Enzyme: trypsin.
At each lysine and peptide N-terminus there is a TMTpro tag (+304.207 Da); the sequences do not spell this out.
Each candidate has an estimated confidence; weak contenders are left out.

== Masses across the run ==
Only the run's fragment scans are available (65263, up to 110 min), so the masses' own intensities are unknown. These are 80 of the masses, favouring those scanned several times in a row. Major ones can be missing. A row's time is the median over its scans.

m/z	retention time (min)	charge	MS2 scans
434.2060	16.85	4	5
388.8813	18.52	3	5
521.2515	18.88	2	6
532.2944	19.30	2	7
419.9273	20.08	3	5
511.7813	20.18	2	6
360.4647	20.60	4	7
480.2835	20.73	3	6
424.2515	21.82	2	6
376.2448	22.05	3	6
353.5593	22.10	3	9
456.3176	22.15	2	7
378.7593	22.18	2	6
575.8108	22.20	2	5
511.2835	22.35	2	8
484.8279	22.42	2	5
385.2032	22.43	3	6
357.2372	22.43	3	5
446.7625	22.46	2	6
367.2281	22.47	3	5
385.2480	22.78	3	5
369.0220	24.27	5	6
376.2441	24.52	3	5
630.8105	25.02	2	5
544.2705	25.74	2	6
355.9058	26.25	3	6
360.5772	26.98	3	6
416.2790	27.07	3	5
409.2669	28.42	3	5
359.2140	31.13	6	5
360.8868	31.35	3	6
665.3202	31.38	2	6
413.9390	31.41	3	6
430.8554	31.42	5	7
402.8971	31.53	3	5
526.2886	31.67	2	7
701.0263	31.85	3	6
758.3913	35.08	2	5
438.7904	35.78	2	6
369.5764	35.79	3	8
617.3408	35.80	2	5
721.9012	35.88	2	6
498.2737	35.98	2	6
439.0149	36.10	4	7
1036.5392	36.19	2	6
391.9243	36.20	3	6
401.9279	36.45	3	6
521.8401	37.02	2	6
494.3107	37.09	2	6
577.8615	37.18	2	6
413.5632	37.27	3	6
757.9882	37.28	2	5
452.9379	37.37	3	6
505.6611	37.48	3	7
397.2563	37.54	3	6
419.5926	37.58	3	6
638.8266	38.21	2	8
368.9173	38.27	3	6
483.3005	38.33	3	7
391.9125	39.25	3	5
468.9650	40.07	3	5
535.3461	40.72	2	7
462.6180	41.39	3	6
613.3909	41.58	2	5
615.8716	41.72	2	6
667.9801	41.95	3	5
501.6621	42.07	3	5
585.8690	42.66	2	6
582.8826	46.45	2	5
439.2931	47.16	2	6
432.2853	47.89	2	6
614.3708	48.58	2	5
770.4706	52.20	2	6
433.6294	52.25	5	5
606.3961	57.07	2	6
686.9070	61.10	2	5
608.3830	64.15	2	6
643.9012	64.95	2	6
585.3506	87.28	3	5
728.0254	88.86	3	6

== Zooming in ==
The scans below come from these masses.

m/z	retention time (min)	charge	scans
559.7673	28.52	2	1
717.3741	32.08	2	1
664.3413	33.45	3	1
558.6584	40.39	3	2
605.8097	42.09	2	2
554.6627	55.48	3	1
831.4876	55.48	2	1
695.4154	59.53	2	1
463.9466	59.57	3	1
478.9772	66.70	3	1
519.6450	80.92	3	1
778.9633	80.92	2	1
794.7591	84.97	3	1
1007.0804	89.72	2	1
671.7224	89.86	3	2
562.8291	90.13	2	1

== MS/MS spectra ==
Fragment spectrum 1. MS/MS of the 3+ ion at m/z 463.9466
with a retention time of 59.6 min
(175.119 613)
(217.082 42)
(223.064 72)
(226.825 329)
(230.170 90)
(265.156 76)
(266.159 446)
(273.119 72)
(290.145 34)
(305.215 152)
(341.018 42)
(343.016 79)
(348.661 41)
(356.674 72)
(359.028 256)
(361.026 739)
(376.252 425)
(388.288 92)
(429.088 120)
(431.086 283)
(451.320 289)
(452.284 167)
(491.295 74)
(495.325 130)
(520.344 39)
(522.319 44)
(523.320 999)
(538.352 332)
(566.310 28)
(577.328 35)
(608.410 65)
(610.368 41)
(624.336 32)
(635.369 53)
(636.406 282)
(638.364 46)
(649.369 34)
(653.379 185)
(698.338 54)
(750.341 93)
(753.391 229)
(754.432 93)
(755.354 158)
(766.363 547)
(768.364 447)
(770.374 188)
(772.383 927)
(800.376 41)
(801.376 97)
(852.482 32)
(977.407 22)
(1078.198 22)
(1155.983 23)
Possible identities:
* AFITDSK 99%
Interpreted peaks: 523.320 = b2, 376.252 = b1, 538.352 = y2, 451.320 = y1, 636.406 = b3, 653.379 = y3, 305.215 = cleaved tag, 495.325 = a2, 754.432 = y4, 608.410 = a3, 635.369 = y3-H2O, 520.344 = y2-H2O, 852.482 = b5

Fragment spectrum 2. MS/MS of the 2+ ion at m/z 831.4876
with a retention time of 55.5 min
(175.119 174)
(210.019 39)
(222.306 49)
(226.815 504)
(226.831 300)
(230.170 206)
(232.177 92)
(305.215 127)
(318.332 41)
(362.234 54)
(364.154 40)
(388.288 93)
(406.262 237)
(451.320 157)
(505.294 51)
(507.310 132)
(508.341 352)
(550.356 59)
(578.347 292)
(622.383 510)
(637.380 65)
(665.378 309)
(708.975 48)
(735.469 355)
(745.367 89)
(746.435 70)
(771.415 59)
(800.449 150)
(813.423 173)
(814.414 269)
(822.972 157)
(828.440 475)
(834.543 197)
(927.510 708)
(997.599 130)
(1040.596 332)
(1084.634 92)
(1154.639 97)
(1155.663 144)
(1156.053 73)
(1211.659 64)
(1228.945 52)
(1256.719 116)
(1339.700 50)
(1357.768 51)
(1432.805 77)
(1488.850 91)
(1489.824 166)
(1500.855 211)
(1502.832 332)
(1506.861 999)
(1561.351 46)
Possible identities:
* TTASYVINGK 99%
Interpreted peaks: 927.510 = b6, 622.383 = y3, 828.440 = b5, 735.469 = y4, 508.341 = y2, 1040.596 = b7, 665.378 = b4, 578.347 = b3, 406.262 = b1, 834.543 = y5, 451.320 = y1, 822.972 = p-NH3++, 800.449 = a5, 1155.663 = y8, 507.310 = b2, 997.599 = y6, 305.215 = cleaved tag, 1256.719 = y9, 1154.639 = b8, 1084.634 = y7, 637.380 = a4, 1211.659 = b9, 550.356 = a3

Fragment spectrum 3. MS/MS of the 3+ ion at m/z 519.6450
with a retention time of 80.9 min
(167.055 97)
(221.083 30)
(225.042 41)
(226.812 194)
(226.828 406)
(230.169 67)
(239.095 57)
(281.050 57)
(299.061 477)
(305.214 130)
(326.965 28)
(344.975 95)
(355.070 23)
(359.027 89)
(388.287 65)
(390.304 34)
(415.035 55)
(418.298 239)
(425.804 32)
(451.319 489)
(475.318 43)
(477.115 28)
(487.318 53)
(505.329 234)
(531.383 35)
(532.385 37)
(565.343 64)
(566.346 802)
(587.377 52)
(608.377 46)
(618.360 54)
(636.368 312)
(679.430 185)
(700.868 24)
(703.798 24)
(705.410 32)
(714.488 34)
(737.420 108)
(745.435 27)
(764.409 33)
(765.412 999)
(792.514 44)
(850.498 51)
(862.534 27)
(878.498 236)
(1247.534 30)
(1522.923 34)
Possible identities:
* LSMELLDK 99%
Interpreted peaks: 765.412 = b4, 566.346 = y2, 451.319 = y1, 636.368 = b3, 418.298 = b1, 878.498 = b5, 505.329 = b2, 679.430 = y3, 305.214 = cleaved tag, 737.420 = a4, 618.360 = b3-H2O, 487.318 = b2-H2O, 850.498 = a5, 608.377 = a3, 792.514 = y4, 390.304 = a1

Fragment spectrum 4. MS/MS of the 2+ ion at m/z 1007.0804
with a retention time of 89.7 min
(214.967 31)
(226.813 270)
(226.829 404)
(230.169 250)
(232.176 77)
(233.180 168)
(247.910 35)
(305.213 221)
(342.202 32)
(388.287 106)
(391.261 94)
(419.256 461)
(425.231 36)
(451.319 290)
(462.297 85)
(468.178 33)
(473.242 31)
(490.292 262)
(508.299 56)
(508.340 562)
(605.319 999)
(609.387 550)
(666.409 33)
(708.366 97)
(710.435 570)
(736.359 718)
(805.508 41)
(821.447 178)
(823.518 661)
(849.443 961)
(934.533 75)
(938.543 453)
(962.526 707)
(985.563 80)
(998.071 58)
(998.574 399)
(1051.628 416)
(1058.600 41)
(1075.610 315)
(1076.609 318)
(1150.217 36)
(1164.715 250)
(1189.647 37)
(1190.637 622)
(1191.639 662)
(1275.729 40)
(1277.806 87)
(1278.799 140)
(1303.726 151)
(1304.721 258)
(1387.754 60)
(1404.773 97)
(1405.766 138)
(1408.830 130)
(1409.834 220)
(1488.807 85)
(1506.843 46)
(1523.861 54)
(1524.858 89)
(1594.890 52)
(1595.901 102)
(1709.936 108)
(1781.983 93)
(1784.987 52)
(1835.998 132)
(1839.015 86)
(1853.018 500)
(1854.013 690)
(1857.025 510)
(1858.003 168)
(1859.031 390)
Possible identities:
* NADMLLLDLTTGK 99%
Interpreted peaks: 605.319 = b3, 849.443 = b5, 736.359 = b4, 962.526 = b6, 1191.639 = b8 isotope, 823.518 = y5, 1190.637 = b8, 710.435 = y4, 508.340 = y2, 609.387 = y3, 419.256 = b1, 938.543 = y6, 1051.628 = y7, 1076.609 = b7 isotope, 1075.610 = b7, 451.319 = y1, 490.292 = b2, 1164.715 = y8, 305.213 = cleaved tag, 1409.834 = y10 isotope, 821.447 = a5, 1303.726 = b9, 1405.766 = b10 isotope, 1408.830 = y10, 708.366 = a4, 1404.773 = b10, 391.261 = a1, 1524.858 = y11 isotope, 1277.806 = y9, 462.297 = a2, 934.533 = a6, 998.071 = p-H2O++, 1523.861 = y11, 1594.890 = y12, 1506.843 = y11-NH3, 805.508 = y5-H2O, 1275.729 = a9, 342.202 = internal LLD, 473.242 = internal DMLL

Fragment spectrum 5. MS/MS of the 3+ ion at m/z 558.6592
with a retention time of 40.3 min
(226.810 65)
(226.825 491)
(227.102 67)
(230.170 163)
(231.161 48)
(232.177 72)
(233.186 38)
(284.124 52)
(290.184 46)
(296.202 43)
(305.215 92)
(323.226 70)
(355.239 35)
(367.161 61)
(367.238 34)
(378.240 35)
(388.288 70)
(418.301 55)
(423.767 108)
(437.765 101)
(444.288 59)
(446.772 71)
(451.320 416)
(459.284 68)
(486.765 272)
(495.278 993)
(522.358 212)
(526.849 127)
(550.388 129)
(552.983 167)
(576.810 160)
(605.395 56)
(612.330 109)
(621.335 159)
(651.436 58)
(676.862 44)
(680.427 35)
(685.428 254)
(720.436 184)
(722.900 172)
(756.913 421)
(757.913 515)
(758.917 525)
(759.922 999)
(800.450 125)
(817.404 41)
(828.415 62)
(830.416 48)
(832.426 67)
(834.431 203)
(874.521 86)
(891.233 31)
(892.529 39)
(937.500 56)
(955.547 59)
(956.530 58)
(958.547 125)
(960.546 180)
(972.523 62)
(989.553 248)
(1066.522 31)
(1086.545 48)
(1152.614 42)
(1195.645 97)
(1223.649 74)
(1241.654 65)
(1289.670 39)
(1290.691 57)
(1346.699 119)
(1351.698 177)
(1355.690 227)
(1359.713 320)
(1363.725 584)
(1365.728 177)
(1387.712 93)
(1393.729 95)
Possible identities:
* RLYHDYAK 99%
Interpreted peaks: 495.278 = b5++, 451.320 = y1, 486.765 = b5-NH3++, 989.553 = b5, 522.358 = y2, 720.436 = b3-NH3, 552.983 = p-NH3+++, 576.810 = b6++, 800.450 = y4, 612.330 = b7++, 437.765 = b4++, 1195.645 = y7-H2O, 305.215 = cleaved tag, 874.521 = b4, 1223.649 = b7, 972.523 = b5-NH3, 937.500 = y5, 231.161 = b1++, 1152.614 = b6

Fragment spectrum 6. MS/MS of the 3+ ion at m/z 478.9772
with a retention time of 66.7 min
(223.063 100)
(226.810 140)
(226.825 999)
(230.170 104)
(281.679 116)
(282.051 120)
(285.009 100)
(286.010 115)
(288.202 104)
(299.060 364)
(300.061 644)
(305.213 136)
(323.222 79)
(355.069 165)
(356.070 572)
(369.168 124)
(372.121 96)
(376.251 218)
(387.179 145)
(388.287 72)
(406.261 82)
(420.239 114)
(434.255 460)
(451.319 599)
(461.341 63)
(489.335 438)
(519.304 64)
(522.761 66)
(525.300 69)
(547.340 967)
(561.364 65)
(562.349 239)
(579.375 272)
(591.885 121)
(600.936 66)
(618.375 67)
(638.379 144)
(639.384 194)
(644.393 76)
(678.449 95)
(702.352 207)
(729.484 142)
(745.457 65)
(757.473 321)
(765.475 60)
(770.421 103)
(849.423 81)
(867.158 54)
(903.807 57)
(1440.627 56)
Possible identities:
* EIPLVQK 99%
Interpreted peaks: 547.340 = b2, 451.319 = y1, 434.255 = b1, 757.473 = b4, 579.375 = y2, 562.349 = y2-NH3, 729.484 = a4, 305.213 = cleaved tag, 281.679 = y2-NH3++, 678.449 = y3, 406.261 = a1, 644.393 = b3, 561.364 = y2-H2O

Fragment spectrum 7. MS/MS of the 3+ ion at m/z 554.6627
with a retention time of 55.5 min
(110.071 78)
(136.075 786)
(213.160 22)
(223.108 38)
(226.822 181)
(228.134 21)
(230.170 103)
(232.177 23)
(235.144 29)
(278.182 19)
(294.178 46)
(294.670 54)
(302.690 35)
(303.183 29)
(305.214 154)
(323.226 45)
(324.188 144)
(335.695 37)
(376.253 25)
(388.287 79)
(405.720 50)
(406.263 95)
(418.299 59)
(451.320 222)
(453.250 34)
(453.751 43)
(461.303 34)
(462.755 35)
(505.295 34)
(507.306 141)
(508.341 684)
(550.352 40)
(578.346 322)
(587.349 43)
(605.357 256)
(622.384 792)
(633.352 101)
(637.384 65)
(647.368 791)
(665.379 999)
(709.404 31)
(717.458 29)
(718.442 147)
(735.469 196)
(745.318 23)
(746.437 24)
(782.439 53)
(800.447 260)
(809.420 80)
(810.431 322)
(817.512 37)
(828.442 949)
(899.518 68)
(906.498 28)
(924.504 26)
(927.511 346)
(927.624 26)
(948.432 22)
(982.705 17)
Same neutral mass as scan 2, in a different charge state and at about the same time. Shared peaks include that scan's b3, b4, b5, b6, y1, y2, y3 and y4.
Possible identities:
* TTASYVINGK 99%
Interpreted peaks: 665.379 = b4, 828.442 = b5, 622.384 = y3, 647.368 = b4-H2O, 136.075 = imm(Y), 508.341 = y2, 927.511 = b6, 578.346 = b3, 810.431 = b5-H2O, 800.447 = a5, 605.357 = y3-NH3, 451.320 = y1, 735.469 = y4, 305.214 = cleaved tag, 718.442 = y4-NH3, 507.306 = b2, 406.263 = b1, 899.518 = a6, 637.384 = a4, 550.352 = a3, 817.512 = y5-NH3, 303.183 = y3-NH3++, 717.458 = y4-H2O, 213.160 = internal VI, 228.134 = internal IN

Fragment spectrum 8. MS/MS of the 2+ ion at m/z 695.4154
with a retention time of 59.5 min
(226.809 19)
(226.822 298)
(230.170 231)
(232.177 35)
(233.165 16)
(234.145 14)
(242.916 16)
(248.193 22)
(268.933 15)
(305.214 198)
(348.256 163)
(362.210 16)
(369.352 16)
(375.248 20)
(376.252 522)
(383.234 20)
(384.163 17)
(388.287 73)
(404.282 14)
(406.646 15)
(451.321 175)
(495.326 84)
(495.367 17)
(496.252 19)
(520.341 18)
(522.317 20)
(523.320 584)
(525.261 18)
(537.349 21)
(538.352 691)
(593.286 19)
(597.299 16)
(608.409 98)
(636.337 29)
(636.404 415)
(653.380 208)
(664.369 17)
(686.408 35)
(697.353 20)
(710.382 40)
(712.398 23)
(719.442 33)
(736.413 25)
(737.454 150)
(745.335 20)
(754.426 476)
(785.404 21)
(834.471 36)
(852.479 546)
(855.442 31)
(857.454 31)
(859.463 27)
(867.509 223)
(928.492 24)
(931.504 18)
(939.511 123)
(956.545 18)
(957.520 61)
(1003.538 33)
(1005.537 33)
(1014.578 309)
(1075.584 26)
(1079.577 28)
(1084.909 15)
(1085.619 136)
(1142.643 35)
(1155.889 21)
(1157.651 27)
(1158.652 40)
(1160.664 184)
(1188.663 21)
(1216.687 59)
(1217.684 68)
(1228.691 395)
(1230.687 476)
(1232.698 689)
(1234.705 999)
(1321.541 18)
Same neutral mass as scan 1, at another charge and at about the same time. The peaks in common include that scan's b1, b2, b3, b5, y1, y2, y3 and y4.
Possible identities:
* AFITDSK 99%
Interpreted peaks: 538.352 = y2, 523.320 = b2, 852.479 = b5, 376.252 = b1, 754.426 = y4, 636.404 = b3, 1014.578 = y6, 867.509 = y5, 653.380 = y3, 305.214 = cleaved tag, 451.321 = y1, 348.256 = a1, 737.454 = b4, 939.511 = b6, 608.409 = a3, 495.326 = a2, 834.471 = b5-H2O, 686.408 = p-H2O++, 719.442 = b4-H2O, 736.413 = y4-H2O, 520.341 = y2-H2O, 362.210 = internal FIT

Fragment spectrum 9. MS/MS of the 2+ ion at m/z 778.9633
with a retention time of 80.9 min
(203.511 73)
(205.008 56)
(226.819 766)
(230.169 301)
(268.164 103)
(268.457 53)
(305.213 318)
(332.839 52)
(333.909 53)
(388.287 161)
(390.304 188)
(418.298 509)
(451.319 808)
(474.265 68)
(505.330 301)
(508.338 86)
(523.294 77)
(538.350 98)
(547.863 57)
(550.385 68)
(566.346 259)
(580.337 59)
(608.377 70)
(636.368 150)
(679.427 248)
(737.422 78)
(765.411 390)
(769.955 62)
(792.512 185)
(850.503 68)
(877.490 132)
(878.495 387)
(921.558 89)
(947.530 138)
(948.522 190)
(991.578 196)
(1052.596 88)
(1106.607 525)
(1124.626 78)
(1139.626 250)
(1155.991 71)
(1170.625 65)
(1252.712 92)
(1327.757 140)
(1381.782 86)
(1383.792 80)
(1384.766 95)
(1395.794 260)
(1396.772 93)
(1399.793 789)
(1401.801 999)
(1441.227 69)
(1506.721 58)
Same neutral mass as scan 3, in a different charge state and at about the same time. Shared peaks include that scan's b2, b3, b4, b5, y1, y2, y3 and y4.
Possible identities:
* LSMELLDK 99%
Interpreted peaks: 451.319 = y1, 1106.607 = b7, 418.298 = b1, 765.411 = b4, 878.495 = b5, 305.213 = cleaved tag, 505.330 = b2, 566.346 = y2, 1139.626 = y7, 679.427 = y3, 991.578 = b6, 390.304 = a1, 792.512 = y4, 636.368 = b3, 921.558 = y5, 1052.596 = y6, 737.422 = a4, 608.377 = a3, 850.503 = a5, 769.955 = p-H2O++

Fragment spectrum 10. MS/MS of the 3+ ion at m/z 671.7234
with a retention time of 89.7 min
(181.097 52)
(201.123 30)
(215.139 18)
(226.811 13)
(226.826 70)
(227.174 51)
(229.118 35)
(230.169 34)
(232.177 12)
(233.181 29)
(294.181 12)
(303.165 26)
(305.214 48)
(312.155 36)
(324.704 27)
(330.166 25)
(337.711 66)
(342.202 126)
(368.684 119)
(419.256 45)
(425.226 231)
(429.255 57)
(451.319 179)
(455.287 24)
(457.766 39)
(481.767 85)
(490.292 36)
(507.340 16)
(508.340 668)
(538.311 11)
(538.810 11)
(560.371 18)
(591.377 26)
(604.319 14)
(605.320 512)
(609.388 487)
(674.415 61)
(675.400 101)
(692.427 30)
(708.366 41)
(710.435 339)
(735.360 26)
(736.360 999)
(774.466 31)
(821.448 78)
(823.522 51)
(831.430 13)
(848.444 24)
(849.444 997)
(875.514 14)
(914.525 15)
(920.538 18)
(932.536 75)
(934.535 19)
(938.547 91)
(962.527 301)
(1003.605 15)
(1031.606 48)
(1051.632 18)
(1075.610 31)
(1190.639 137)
The same neutral mass as scan 4, at another charge and at about the same time. Recurring here: that scan's b8, y1, y2, y3, y4, y5, y6 and y7.
Possible identities:
* NADMLLLDLTTGK 99%
Interpreted peaks: 736.360 = b4, 849.444 = b5, 508.340 = y2, 605.320 = b3, 609.388 = y3, 710.435 = y4, 962.527 = b6, 451.319 = y1, 1190.639 = b8, 342.202 = internal LLD, 938.547 = y6, 821.448 = a5, 823.522 = y5, 227.174 = internal LL, 305.214 = cleaved tag, 419.256 = b1, 708.366 = a4, 312.155 = internal DLT-H2O, 490.292 = b2, 229.118 = internal LD, 1075.610 = b7, 692.427 = y4-H2O, 201.123 = internal LD-CO, 591.377 = y3-H2O, 330.166 = internal DLT, 455.287 = internal LLLD, 934.535 = a6, 1051.632 = y7, 920.538 = y6-H2O, 215.139 = internal LT, 831.430 = b5-H2O

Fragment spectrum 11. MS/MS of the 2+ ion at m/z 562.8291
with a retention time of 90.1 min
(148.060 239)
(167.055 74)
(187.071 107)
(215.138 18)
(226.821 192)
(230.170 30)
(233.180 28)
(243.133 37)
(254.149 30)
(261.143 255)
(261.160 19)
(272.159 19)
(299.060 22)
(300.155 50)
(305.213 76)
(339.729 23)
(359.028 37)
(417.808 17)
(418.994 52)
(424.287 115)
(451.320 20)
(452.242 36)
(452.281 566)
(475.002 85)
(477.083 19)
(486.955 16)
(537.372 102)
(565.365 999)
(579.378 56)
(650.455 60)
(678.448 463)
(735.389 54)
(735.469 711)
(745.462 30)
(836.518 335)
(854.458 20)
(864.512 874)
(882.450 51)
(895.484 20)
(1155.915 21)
Possible identities:
* FLLGELE 99%
Interpreted peaks: 565.365 = b2, 864.512 = b5, 735.469 = b4, 452.281 = b1, 678.448 = b3, 836.518 = a5, 261.143 = y2, 148.060 = y1, 424.287 = a1, 187.071 = internal GE, 537.372 = a2, 305.213 = cleaved tag, 650.455 = a3, 300.155 = internal LGE, 243.133 = y2-H2O

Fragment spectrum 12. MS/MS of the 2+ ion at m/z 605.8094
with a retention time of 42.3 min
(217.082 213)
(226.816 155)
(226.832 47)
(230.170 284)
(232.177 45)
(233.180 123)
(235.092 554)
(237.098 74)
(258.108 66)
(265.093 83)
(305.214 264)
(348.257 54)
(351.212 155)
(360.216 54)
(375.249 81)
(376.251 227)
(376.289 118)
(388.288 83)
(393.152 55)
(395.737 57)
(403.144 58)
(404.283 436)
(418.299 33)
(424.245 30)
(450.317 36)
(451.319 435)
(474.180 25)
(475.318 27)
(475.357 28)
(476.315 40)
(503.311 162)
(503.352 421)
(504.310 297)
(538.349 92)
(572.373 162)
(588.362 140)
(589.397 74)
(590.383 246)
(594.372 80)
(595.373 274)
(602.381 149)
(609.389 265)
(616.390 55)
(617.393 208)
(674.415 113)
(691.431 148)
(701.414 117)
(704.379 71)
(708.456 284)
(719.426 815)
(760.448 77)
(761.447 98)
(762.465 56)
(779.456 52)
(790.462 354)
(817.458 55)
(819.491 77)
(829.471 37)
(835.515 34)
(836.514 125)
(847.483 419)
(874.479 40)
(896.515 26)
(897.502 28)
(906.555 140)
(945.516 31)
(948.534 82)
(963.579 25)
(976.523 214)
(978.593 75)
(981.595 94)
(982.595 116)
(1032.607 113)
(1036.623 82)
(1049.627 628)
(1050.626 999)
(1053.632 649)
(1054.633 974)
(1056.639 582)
Possible identities:
* VVSEAGESE 99%
Interpreted peaks: 719.426 = b4, 235.092 = y2, 404.283 = b1, 503.352 = b2, 847.483 = b6, 790.462 = b5, 305.214 = cleaved tag, 590.383 = b3, 976.523 = b7, 217.082 = y2-H2O, 572.373 = b3-H2O, 691.431 = a4, 376.289 = a1, 701.414 = b4-H2O, 948.534 = a7, 819.491 = a6, 258.108 = internal EAG, 403.144 = y4-H2O, 762.465 = a5, 829.471 = b6-H2O, 475.357 = a2, 474.180 = y5-H2O

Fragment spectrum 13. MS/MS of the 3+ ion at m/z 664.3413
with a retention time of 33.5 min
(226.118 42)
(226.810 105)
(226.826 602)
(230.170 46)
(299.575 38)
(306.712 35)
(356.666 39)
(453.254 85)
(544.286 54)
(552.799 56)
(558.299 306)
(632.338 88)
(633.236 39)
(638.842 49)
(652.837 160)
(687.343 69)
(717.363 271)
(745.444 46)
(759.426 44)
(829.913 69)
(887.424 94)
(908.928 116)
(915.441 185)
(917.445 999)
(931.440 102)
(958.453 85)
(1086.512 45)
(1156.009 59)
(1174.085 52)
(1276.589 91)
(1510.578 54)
Possible identities:
* SLRDEQAAEEPQASR 90%
Interpreted peaks: 558.299 = y5, 717.363 = b10++, 652.837 = b9++, 887.424 = y8, 453.254 = b5++, 958.453 = y9, 829.913 = b12++, 687.343 = y6, 552.799 = b7++, 544.286 = b7-NH3++, 1086.512 = y10, 759.426 = b4-NH3

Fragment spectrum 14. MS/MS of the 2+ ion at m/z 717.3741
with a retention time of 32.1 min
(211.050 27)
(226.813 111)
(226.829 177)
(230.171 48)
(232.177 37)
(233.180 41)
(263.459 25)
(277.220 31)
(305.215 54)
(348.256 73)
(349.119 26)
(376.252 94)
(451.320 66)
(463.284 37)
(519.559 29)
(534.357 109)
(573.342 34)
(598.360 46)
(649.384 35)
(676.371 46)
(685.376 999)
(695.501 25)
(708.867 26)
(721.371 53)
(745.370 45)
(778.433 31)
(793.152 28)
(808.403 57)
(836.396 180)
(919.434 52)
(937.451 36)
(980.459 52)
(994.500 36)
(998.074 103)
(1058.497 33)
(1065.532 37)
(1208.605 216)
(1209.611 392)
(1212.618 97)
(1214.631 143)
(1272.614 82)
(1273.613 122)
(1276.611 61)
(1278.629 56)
Possible identities:
* ASEEDM[+15.9949]K 90%
Interpreted peaks: 685.376 = p-CH4SO++, 836.396 = b5, 534.357 = y2-CH4SO, 376.252 = b1, 348.256 = a1, 451.320 = y1, 808.403 = a5, 305.215 = cleaved tag, 721.371 = b4, 919.434 = b6-CH4SO, 598.360 = y2, 463.284 = b2, 994.500 = y6-CH4SO, 649.384 = y3-CH4SO, 1058.497 = y6, 708.867 = p-NH3++

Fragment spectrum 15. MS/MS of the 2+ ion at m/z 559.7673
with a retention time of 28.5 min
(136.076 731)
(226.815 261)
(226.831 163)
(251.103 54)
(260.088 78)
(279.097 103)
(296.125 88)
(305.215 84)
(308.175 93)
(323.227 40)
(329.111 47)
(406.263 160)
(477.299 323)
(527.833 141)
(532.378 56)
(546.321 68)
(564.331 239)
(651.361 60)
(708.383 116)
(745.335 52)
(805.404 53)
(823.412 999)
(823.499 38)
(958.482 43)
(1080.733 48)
Possible identities:
* TASSGDYN 99%
Interpreted peaks: 823.412 = b6, 136.076 = imm(Y), 477.299 = b2, 564.331 = b3, 406.263 = b1, 708.383 = b5, 279.097 = y2-NH3, 296.125 = y2, 305.215 = cleaved tag, 260.088 = internal SGD, 546.321 = b3-H2O, 651.361 = b4, 805.404 = b6-H2O

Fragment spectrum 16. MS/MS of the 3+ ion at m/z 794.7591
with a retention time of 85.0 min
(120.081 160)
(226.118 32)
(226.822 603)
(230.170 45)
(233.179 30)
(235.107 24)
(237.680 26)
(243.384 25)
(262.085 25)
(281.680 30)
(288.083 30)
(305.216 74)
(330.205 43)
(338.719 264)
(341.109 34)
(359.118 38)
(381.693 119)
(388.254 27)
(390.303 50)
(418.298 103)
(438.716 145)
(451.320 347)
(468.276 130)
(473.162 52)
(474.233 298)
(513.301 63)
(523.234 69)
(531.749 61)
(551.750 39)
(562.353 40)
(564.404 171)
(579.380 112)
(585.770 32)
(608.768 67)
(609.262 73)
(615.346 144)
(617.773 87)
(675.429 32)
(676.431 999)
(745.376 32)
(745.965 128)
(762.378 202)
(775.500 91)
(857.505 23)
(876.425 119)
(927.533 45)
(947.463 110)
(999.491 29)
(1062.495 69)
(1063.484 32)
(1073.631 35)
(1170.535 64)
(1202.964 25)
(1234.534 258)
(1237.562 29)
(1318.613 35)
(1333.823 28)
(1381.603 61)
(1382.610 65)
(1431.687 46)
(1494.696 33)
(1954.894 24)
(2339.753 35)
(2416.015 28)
Possible identities:
* YFM[+15.9949]NADGDFLLVPQK 99%
Interpreted peaks: 676.431 = y3, 451.320 = y1, 338.719 = y3++, 1234.534 = b8, 762.378 = b3, 120.081 = imm(F), 615.346 = b2, 468.276 = b1, 876.425 = b4, 579.380 = y2, 947.463 = b5, 775.500 = y4, 305.216 = cleaved tag, 1062.495 = b6, 1382.610 = b9 isotope, 1170.535 = b8-CH4SO, 1381.603 = b9, 330.205 = y3-NH3++, 562.353 = y2-NH3, 359.118 = internal ADGD, 1494.696 = b10, 226.118 = internal PQ, 281.680 = y2-NH3++, 288.083 = internal DGD, 388.254 = y4++, 262.085 = internal M[+15.9949]N

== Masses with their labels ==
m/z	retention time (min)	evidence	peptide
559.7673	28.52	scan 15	TASSGDYN
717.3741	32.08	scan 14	ASEEDM[+15.9949]K
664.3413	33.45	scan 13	SLRDEQAAEEPQASR
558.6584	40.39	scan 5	RLYHDYAK
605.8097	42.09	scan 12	VVSEAGESE
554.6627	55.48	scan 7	TTASYVINGK
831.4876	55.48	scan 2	TTASYVINGK
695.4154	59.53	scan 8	AFITDSK
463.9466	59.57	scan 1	AFITDSK
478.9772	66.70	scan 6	EIPLVQK
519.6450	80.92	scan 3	LSMELLDK
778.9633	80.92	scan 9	LSMELLDK
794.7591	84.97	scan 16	YFM[+15.9949]NADGDFLLVPQK
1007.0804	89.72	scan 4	NADMLLLDLTTGK
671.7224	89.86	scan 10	NADMLLLDLTTGK
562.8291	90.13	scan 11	FLLGELE